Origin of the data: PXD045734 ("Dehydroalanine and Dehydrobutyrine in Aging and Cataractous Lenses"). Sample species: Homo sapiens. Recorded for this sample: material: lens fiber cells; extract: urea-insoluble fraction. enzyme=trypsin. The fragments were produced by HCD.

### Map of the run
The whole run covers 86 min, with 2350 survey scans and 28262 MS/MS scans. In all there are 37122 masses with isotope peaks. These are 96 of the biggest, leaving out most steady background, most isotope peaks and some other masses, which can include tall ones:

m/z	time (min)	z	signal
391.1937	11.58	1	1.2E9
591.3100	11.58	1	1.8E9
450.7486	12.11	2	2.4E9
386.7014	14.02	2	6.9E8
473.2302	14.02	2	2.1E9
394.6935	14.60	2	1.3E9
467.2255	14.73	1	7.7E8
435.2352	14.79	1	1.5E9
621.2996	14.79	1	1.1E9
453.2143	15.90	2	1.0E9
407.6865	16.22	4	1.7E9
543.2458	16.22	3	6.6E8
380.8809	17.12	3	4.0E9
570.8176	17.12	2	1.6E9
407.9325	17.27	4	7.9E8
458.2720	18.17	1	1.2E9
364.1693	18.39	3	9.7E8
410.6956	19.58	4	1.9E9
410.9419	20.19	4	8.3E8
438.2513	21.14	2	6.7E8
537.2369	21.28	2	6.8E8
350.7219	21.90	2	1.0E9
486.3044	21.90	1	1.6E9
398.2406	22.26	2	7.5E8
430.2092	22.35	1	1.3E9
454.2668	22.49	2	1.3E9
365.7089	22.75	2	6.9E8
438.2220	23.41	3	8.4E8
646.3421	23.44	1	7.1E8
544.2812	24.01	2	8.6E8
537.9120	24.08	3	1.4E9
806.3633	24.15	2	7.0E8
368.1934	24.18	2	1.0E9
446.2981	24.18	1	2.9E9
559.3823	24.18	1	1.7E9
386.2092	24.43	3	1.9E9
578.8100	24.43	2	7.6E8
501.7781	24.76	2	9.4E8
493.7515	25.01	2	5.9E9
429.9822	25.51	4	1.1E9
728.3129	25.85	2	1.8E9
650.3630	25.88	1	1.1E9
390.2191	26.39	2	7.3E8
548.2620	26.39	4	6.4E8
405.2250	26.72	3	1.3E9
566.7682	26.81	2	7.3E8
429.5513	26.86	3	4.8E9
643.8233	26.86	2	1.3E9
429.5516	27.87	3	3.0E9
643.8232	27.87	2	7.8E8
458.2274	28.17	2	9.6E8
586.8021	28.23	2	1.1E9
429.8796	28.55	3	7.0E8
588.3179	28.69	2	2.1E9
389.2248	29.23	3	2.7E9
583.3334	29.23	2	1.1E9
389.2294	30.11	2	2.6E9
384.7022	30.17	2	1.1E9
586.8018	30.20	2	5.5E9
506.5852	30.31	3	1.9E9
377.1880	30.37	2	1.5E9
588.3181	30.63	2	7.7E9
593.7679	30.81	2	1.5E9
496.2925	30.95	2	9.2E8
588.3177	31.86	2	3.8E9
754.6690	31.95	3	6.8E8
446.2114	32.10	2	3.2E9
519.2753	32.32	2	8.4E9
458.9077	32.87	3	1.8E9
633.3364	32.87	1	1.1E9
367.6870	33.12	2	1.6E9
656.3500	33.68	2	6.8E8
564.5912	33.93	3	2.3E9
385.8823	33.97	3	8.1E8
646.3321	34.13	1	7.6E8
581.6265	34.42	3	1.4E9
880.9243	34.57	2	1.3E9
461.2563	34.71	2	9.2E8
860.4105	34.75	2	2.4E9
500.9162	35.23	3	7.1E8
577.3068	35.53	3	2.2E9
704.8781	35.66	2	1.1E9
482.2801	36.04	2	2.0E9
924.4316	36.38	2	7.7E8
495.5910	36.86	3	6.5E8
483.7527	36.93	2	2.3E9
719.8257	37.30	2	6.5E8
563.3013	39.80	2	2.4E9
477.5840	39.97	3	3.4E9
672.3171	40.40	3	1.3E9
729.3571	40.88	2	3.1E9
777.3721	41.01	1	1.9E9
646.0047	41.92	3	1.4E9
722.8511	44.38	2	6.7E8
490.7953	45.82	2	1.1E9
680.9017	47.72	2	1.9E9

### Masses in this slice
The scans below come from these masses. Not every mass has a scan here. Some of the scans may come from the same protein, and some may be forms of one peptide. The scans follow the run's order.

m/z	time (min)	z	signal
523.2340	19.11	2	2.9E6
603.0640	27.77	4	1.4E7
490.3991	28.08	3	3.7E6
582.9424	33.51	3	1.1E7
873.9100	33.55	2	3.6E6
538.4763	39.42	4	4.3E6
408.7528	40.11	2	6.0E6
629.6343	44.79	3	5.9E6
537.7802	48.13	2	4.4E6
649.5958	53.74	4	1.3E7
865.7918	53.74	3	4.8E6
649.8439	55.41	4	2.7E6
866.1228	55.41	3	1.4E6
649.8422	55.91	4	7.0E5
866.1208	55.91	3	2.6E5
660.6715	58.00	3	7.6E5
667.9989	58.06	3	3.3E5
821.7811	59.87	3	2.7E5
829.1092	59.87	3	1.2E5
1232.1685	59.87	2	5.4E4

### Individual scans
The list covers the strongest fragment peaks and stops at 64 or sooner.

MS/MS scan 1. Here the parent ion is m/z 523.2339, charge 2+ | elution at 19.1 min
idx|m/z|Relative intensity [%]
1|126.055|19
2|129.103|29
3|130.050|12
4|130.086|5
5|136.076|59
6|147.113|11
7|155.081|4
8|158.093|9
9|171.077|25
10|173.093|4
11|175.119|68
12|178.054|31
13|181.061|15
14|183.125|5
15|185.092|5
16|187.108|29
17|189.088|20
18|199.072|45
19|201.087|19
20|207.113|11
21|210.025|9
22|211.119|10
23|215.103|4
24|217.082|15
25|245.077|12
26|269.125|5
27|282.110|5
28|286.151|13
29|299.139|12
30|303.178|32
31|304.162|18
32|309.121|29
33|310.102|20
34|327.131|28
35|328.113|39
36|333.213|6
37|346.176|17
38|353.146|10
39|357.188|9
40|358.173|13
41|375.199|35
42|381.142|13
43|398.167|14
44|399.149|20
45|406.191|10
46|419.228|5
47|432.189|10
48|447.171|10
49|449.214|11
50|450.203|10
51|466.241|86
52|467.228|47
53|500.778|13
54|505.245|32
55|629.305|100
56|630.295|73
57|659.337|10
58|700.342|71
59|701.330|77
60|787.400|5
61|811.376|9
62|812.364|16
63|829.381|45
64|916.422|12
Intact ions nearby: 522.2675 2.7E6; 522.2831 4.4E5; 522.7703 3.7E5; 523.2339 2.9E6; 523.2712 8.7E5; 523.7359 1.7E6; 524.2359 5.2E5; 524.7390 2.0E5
Interpreted peaks: imm(Y) 136.076, y1-NH3 158.093, internal Q[Deamidated]A-CO 173.093, y1 175.119, a2 189.088, b2-H2O 199.072, internal Q[Deamidated]A 201.087, b2 217.082, y2-NH3 286.151, internal YY-CO 299.139, y2 303.178, internal YY 327.131, b3-H2O 328.113, b4-H2O 399.149, y3-NH3 449.214, y7-NH3++ 450.203, y3 466.241, y4 629.305, y5 700.342, y6-NH3 812.364, y6 829.381, y7 916.422
Sequence: ESQ[Deamidated]AYYQR
Est. probability: 85%
Other candidates: ESQAYYQ[Deamidated]R (confidence 10%)
The peaks do not settle the modification site.
From: Major prion protein (PRNP, P04156)

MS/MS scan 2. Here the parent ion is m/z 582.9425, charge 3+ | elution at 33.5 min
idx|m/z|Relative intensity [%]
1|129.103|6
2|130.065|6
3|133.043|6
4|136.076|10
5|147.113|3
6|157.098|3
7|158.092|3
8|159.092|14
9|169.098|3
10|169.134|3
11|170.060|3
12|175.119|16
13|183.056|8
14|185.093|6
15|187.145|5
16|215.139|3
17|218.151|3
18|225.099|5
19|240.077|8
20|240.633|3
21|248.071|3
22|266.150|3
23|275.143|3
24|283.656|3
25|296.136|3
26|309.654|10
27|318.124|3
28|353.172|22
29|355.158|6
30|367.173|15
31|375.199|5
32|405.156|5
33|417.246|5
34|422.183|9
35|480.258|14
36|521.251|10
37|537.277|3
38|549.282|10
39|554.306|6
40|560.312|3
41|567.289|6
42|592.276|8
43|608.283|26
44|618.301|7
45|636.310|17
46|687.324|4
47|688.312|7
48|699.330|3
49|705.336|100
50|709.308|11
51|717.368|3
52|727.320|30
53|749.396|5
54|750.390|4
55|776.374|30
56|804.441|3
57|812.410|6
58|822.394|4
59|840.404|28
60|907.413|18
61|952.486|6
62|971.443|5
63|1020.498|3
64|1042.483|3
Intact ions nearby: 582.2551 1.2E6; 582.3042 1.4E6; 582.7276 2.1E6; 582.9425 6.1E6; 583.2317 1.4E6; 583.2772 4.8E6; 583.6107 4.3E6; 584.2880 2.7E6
Interpreted peaks: imm(C(cam)) 133.043, internal PS-CO 157.098, y1-NH3 158.092, internal AP 169.098, y1 175.119, internal PS 185.093, b2 225.099, b5++ 240.633, internal SC[Carbamidomethyl] 248.071, b6-H2O++ 275.143, b3 296.136, y2-NH3 318.124, y6++ 353.172, b7-H2O++ 355.158, b4 367.173, y3-NH3 405.156, y3 422.183, b5 480.258, y4 521.251, b6-H2O 549.282, b6 567.289, y5 608.283, y6-H2O 687.324, y6-NH3 688.312, a7 699.330, y6 705.336, b7-H2O 709.308, b7 727.320, y7 776.374, a8 812.410, b8-H2O 822.394, b8 840.404, y8 907.413, b9 971.443, y9 1020.498, b10 1042.483
Sequence: HSAALSC[Carbamidomethyl]LMAPSVSC[Carbamidomethyl]R
Est. probability: 99%
Other candidates: none found
From: Lengsin (LGSN, Q5TDP6)

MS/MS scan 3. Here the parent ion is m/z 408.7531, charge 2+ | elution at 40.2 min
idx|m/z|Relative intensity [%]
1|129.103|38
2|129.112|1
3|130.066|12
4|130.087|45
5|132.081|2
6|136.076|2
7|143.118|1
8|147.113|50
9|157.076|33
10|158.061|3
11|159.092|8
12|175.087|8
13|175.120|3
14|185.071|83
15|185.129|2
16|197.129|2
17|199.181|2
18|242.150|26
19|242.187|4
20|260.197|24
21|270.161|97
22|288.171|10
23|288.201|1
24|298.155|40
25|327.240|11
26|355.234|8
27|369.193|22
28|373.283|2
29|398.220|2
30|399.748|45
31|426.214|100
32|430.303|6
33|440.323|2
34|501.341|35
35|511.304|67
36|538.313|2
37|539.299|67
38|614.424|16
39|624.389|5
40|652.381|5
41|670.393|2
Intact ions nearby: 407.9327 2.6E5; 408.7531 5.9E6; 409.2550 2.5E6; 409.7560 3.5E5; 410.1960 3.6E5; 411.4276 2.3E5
Interpreted peaks: y1-H2O 129.103, y1-NH3 130.087, y1 147.113, imm(W) 159.092, a1 175.087, internal LA 185.129, internal LAG 242.150, y2-H2O 242.187, y2 260.197, a2 288.171, b2-H2O 298.155, internal LAGL 355.234, b3-H2O 369.193, y3 373.283, precursor-H2O++ 399.748, b4-H2O 426.214, y4 430.303, y5 501.341, b5-H2O 539.299, y6 614.424, b6-H2O 652.381, b6 670.393
Sequence: W[Oxidation]LAGLLK
Est. probability: 90%
Other candidates: none found
From: Lengsin (LGSN, Q5TDP6)

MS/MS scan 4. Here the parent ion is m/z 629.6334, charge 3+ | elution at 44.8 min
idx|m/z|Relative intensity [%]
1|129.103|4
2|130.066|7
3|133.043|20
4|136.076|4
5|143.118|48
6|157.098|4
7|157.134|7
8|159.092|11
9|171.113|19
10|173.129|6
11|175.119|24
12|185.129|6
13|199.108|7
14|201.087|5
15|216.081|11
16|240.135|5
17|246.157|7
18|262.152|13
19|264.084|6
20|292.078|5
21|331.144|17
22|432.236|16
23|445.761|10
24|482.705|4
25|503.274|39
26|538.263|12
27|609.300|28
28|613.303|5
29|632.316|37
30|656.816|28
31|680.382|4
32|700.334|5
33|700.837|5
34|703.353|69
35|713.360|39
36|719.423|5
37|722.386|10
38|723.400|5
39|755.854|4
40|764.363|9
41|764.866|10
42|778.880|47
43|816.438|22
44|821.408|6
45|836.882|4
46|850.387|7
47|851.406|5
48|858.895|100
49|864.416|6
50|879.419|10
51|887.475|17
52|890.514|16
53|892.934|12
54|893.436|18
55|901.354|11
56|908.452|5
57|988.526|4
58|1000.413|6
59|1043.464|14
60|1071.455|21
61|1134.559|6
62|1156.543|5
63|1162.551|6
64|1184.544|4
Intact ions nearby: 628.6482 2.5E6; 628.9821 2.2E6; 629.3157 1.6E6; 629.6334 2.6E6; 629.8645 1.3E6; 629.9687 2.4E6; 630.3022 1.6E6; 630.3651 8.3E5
Interpreted peaks: no ion series assigned
Sequence: not identified

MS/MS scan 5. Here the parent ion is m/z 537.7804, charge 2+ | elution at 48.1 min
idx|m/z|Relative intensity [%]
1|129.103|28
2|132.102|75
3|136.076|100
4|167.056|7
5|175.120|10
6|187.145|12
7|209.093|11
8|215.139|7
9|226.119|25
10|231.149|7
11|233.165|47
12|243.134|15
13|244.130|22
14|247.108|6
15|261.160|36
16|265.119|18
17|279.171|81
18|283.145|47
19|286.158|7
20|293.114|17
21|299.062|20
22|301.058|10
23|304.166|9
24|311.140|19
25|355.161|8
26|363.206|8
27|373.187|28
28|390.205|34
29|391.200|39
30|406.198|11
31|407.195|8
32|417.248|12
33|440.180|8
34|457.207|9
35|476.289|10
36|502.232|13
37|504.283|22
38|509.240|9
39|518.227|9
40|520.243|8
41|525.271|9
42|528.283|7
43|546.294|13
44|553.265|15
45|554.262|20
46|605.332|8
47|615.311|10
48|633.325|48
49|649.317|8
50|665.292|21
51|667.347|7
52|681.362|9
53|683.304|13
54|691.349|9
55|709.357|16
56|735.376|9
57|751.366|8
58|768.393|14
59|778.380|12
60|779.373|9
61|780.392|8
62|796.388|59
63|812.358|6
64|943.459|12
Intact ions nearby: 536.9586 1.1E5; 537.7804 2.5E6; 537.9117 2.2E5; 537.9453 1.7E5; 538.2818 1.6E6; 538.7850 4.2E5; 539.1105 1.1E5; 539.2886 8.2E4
Interpreted peaks: y1 132.102, imm(Y) 136.076, internal LE-CO 215.139, b2-H2O 226.119, internal LE 243.134, b2 244.130, y2-H2O 261.160, internal EY-CO 265.119, y2 279.171, internal YF-CO 283.145, internal EY 293.114, internal YF 311.140, a3 363.206, b3-H2O 373.187, internal FLE 390.205, b3 391.200, internal LEY 406.198, internal EYF 440.180, a4 476.289, b4 504.283, y4-H2O 553.265, a5 605.332, b5-H2O 615.311, b5 633.325, a6 768.393, b6-H2O 778.380, b6 796.388, b7 943.459
Sequence: N[Deamidated]KFLEYFI
Est. probability: 99%
Other candidates: none found
From: Lengsin (LGSN, Q5TDP6)

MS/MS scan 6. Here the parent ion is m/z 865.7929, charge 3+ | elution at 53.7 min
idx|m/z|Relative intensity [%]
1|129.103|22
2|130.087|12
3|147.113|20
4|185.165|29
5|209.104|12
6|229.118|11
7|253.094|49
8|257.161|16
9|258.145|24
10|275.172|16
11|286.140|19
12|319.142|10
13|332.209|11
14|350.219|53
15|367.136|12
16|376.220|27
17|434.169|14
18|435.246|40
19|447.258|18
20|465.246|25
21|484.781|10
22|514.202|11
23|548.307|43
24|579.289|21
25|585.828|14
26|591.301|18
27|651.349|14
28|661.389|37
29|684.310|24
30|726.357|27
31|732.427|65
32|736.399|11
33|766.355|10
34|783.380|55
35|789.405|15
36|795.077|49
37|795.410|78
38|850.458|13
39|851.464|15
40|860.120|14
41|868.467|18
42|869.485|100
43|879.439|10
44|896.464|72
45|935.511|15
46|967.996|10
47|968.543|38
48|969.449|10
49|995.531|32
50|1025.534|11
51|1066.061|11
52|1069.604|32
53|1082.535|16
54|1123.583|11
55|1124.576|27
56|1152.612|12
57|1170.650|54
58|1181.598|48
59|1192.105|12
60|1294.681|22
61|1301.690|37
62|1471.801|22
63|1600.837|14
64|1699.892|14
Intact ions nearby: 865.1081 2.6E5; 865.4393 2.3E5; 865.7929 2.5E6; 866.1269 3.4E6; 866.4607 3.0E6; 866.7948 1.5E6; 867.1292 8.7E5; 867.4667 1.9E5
Interpreted peaks: y1-H2O 129.103, y1-NH3 130.087, y1 147.113, a2 185.165, internal HA 209.104, internal VE 229.118, internal HD 253.094, y2-H2O 257.161, y2-NH3 258.145, y2 275.172, internal VEG 286.140, internal NFG 319.142, b3-H2O 332.209, b3 350.219, internal HDN 367.136, y3 376.220, internal DNFG 434.169, y8++ 435.246, y4 447.258, b4 465.246, y9++ 484.781, internal HDNF 514.202, y5 548.307, b5 579.289, y11++ 585.828, b11++ 591.301, y12++ 651.349, y6 661.389, b6 726.357, y7 732.427, y14++ 736.399, b7-NH3 766.355, b7 783.380, y22+++ 795.077, y22+++ 13C 795.410, y16++ 850.458, precursor-NH3+++ 860.120, a8 868.467, y8 869.485, b8-NH3 879.439, b8 896.464, y18++ 935.511, b18++ 967.996, b9 995.531, y20++ 1066.061, y10 1069.604, y21++ 1123.583, b10 1124.576, y11 1170.650, b11 1181.598, y22++ 1192.105, b12 1294.681, y12 1301.690, y14 1471.801, y15 1600.837
Sequence: VIHDNFGIVEGLMTTVHAITATQK
Est. probability: 99%
Other candidates: none found
From: Glyceraldehyde-3-phosphate dehydrogenase (GAPDH, P04406)

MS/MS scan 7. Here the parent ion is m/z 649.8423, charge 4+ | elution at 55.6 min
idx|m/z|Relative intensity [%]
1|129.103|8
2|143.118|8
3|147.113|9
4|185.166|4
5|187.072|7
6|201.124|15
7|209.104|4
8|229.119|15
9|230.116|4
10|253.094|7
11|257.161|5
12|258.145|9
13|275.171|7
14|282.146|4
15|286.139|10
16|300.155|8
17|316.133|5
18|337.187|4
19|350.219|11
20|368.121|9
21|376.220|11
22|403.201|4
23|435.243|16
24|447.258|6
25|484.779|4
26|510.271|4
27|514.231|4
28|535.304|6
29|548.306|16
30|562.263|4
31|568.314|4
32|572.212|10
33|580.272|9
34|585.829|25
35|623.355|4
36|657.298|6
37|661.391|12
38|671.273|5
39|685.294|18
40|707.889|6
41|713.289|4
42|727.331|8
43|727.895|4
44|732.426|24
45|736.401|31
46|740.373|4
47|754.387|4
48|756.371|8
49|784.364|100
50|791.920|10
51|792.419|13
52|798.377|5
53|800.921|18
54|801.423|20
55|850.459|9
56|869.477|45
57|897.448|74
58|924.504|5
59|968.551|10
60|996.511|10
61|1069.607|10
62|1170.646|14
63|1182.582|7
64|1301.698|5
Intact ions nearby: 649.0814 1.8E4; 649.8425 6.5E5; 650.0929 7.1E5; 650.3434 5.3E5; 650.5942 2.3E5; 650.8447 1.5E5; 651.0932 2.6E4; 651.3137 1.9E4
Relative to scan 6, the neutral mass is about 0.98 Da heavier. Shared peaks include scan 6's y8++, y9++, y10, y11, y11++, y12, y14++ and y16++. Moved by the same mass: scan 6's b5 to 580.272, b6 to 727.331, b7 to 784.364, b8 to 897.448, b9 to 996.511.
Interpreted peaks: y1-H2O 129.103, y1 147.113, a2 185.166, internal EG 187.072, internal TV 201.124, internal HA 209.104, internal VE 229.119, internal TQ 230.116, internal HD 253.094, y2-H2O 257.161, y2-NH3 258.145, y2 275.171, internal EGL-H2O 282.146, internal VEG 286.139, internal EGL 300.155, b3 350.219, internal HDN[Deamidated] 368.121, y3 376.220, internal GLMT 403.201, y8++ 435.243, y4 447.258, y9++ 484.779, y10++ 535.304, y5 548.306, b5-H2O 562.263, b5 580.272, y11++ 585.829, y6 661.391, y13++ 707.889, b6 727.331, y14-NH3++ 727.895, y7 732.426, y14++ 736.401, a7 756.371, b7 784.364, y15-H2O++ 791.920, y15-NH3++ 792.419, y15++ 800.921, y15++ 13C 801.423, y16++ 850.459, y8 869.477, b8 897.448, y9 968.551, b9 996.511, y10 1069.607, y11 1170.646, b11 1182.582, y12 1301.698
Sequence: VIHDN[Deamidated]FGIVEGLMTTVHAITATQK
Est. probability: 95%
Other candidates: none found
From: Glyceraldehyde-3-phosphate dehydrogenase (GAPDH, P04406)

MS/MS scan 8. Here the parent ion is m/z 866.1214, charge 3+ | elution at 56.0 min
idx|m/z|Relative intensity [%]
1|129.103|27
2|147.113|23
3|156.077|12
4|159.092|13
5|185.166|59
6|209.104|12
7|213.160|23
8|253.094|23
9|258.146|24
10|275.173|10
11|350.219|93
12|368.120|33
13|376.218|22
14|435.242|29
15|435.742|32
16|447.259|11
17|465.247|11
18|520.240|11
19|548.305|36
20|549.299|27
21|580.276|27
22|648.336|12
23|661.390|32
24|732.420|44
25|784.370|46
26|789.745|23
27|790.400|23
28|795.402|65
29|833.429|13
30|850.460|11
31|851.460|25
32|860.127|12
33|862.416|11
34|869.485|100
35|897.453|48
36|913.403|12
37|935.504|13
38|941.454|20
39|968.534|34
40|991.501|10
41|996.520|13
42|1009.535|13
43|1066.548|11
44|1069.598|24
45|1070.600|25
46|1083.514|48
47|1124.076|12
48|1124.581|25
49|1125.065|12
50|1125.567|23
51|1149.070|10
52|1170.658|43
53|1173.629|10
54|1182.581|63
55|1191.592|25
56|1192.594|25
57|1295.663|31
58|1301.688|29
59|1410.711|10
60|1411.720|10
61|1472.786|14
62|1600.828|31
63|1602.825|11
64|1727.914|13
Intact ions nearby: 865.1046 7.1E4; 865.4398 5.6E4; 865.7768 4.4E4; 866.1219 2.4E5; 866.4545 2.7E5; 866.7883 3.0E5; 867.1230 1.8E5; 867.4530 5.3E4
The same neutral mass as scan 7, at another charge and at about the same time. Recurring here: scan 7's y7, y8, y8++, y9, y10, y11, y12 and y16++.
Interpreted peaks: y1-H2O 129.103, y1 147.113, a2 185.166, internal HA 209.104, b2 213.160, internal HD 253.094, y2-NH3 258.146, y2 275.173, b3 350.219, internal HDN[Deamidated] 368.120, y3 376.218, y8++ 435.242, y8++ 13C 435.742, y4 447.259, b4 465.247, y5 548.305, b5 580.276, b12++ 648.336, y6 661.390, y7 732.420, b7 784.370, y22+++ 795.402, y16++ 850.460, y8-H2O 851.460, precursor-H2O+++ 860.127, y8 869.485, b8 897.453, y18++ 935.504, y9 968.534, b9 996.520, y20++ 1066.548, y10 1069.598, y10 13C 1070.600, y21++ 1124.076, y21++ 13C 1124.581, b10 1125.567, y11 1170.658, b11 1182.581, y22++ 1192.594, b12 1295.663, y12 1301.688, y15 1600.828
Sequence: VIHDN[Deamidated]FGIVEGLMTTVHAITATQK
Est. probability: 98%
Other candidates: none found
From: Glyceraldehyde-3-phosphate dehydrogenase (GAPDH, P04406)

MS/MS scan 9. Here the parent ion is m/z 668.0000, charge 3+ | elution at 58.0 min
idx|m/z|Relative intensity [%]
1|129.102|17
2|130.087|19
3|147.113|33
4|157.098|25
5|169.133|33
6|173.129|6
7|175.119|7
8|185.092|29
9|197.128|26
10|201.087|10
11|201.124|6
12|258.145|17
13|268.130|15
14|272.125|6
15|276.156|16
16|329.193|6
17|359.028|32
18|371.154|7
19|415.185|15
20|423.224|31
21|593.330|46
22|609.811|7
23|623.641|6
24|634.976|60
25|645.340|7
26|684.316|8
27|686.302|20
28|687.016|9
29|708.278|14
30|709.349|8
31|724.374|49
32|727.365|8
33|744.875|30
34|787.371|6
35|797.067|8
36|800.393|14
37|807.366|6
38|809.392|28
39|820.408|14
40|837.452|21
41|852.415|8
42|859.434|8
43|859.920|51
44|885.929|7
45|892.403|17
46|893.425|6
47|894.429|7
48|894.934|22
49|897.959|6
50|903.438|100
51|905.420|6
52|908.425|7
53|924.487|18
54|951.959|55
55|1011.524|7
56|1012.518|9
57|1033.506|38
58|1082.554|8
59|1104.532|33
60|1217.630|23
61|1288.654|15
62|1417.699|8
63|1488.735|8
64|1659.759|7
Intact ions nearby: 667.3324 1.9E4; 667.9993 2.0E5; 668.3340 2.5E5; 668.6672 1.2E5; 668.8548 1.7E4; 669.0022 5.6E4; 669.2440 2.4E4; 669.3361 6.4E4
Interpreted peaks: no ion series assigned
Sequence: unknown

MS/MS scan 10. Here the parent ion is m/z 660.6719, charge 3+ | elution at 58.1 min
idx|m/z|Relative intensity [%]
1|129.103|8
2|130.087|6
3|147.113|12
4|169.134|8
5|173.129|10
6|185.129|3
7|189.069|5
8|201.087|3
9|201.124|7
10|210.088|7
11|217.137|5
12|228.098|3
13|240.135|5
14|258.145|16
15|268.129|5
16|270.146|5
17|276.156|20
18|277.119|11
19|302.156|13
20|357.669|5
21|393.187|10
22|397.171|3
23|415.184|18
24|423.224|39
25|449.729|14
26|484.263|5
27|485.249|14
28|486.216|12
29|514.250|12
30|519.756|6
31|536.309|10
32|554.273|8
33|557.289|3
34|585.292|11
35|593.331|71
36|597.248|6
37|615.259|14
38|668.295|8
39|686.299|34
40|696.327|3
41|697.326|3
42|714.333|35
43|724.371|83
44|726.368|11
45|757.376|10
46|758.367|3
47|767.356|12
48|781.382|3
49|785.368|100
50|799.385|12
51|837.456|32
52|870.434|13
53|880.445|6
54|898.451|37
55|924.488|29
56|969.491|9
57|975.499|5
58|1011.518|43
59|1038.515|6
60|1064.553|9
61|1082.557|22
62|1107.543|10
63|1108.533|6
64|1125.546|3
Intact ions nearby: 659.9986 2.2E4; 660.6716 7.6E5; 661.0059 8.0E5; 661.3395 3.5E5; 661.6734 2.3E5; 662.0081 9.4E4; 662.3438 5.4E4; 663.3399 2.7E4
Interpreted peaks: y1-H2O 129.103, y1-NH3 130.087, y1 147.113, a2 169.134, internal SL-CO 173.129, internal AL 185.129, internal MG 189.069, internal EA 201.087, internal SL 201.124, y2-H2O 258.145, y2 276.156, internal FE 277.119, internal LMG 302.156, internal PSTE 415.184, y3 423.224, b5 514.250, y4 536.309, b6 585.292, y5 593.331, internal PSTEAE 615.259, b7-H2O 696.327, b7 714.333, y6 724.371, a8 757.376, b8-H2O 767.356, b8 785.368, y7 837.456, b9-H2O 880.445, b9 898.451, y8 924.488, b10 969.491, y9 1011.518, b11-H2O 1038.515, y10-H2O 1064.553, y10 1082.557, b12-H2O 1125.546
Sequence: VPSTEAEALASSLMGLFEK
Est. probability: 95%
Other candidates: none found
From: Rab GDP dissociation inhibitor beta (GDI2, P50395)

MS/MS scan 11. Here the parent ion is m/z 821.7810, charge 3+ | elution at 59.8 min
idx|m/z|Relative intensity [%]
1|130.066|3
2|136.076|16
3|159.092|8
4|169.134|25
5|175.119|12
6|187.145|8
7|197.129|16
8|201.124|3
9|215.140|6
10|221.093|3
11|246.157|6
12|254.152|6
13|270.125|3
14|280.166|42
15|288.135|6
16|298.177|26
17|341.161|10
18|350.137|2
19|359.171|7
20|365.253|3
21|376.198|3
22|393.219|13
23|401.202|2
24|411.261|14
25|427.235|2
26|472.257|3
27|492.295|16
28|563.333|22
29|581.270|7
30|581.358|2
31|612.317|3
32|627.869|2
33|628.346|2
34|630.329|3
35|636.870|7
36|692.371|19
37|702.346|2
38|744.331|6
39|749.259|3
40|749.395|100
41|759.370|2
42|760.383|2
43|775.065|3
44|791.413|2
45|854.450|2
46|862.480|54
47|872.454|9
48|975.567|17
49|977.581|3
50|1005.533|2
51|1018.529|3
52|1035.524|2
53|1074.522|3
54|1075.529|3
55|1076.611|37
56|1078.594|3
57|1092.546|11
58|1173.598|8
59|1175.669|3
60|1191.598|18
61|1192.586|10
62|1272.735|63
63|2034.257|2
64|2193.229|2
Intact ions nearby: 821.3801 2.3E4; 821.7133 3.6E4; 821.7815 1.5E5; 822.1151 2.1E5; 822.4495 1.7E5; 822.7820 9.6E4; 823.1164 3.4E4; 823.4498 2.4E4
Interpreted peaks: imm(Y) 136.076, imm(W) 159.092, internal VP-CO 169.134, y1 175.119, internal TL-CO 187.145, internal VP 197.129, internal IS 201.124, internal TL 215.140, internal YG 221.093, y2 246.157, internal GVP 254.152, b2-H2O 270.125, internal PVT-H2O 280.166, b2 288.135, internal PVT 298.177, b3-H2O 341.161, internal EYG 350.137, b3 359.171, y3-NH3 376.198, internal SALE 401.202, internal PVTL 411.261, b4 472.257, y4 492.295, y5 563.333, b6-H2O 612.317, y12-H2O++ 627.869, b6 630.329, y12++ 636.870, y6 692.371, y7 749.395, b8-H2O 854.450, y8 862.480, b8 872.454, y9 975.567, b9 1035.524, b10-H2O 1074.522, b10-H2O 13C 1075.529, y10 1076.611, b10 1092.546, b11-H2O 1173.598, y11 1175.669, b11 1191.598, y12 1272.735
Sequence: WTAISALEYGVPVTLIGEAVFAR
Est. probability: 99%
Other candidates: none found
From: 6-phosphogluconate dehydrogenase, decarboxylating (PGD, P52209)

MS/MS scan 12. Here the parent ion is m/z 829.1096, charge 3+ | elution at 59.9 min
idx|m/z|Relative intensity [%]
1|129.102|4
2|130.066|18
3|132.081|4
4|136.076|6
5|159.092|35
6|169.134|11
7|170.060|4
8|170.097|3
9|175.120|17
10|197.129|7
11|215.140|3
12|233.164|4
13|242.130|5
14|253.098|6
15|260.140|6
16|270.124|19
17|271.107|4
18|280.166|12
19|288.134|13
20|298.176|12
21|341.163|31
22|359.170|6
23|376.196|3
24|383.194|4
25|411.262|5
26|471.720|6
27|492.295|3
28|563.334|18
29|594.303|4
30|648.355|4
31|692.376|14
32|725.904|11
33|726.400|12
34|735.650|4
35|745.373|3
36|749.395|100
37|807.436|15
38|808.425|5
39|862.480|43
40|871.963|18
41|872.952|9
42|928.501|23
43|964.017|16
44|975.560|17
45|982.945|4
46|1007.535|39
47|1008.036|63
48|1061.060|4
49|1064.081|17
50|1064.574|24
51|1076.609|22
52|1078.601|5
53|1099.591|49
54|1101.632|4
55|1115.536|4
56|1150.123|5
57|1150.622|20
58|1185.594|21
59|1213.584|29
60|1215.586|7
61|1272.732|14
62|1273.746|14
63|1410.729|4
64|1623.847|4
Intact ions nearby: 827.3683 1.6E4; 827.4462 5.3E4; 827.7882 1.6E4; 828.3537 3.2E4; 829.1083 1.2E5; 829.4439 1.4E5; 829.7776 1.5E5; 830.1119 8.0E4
Interpreted peaks: no ion series assigned
Sequence: not identified

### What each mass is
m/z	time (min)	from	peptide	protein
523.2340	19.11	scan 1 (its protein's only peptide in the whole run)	ESQ[Deamidated]AYYQR (site uncertain)	PRNP (rests on one peptide)
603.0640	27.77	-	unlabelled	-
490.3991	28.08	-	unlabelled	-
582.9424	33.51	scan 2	HSAALSC[Carbamidomethyl]LMAPSVSC[Carbamidomethyl]R	LGSN
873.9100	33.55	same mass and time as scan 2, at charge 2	HSAALSC[Carbamidomethyl]LMAPSVSC[Carbamidomethyl]R	LGSN
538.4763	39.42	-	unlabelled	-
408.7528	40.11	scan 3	W[Oxidation]LAGLLK	LGSN
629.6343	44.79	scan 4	unlabelled	-
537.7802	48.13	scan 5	N[Deamidated]KFLEYFI	LGSN
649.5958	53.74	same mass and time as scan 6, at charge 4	VIHDNFGIVEGLMTTVHAITATQK	GAPDH
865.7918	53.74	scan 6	VIHDNFGIVEGLMTTVHAITATQK	GAPDH
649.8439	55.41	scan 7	VIHDN[Deamidated]FGIVEGLMTTVHAITATQK	GAPDH
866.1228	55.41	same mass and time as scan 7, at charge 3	VIHDN[Deamidated]FGIVEGLMTTVHAITATQK	GAPDH
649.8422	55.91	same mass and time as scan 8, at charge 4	VIHDN[Deamidated]FGIVEGLMTTVHAITATQK	GAPDH
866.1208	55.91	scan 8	VIHDN[Deamidated]FGIVEGLMTTVHAITATQK	GAPDH
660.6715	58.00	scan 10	VPSTEAEALASSLMGLFEK	GDI2
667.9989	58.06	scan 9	unlabelled	-
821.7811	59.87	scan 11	WTAISALEYGVPVTLIGEAVFAR	PGD
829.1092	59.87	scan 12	unlabelled	-
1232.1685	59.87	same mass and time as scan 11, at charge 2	WTAISALEYGVPVTLIGEAVFAR	PGD

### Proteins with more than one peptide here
- Scans 2, 3 and 5: 3 peptides of Lengsin (LGSN, Q5TDP6). These scans cover residues 344-366 and 502-509 of its 509 residues.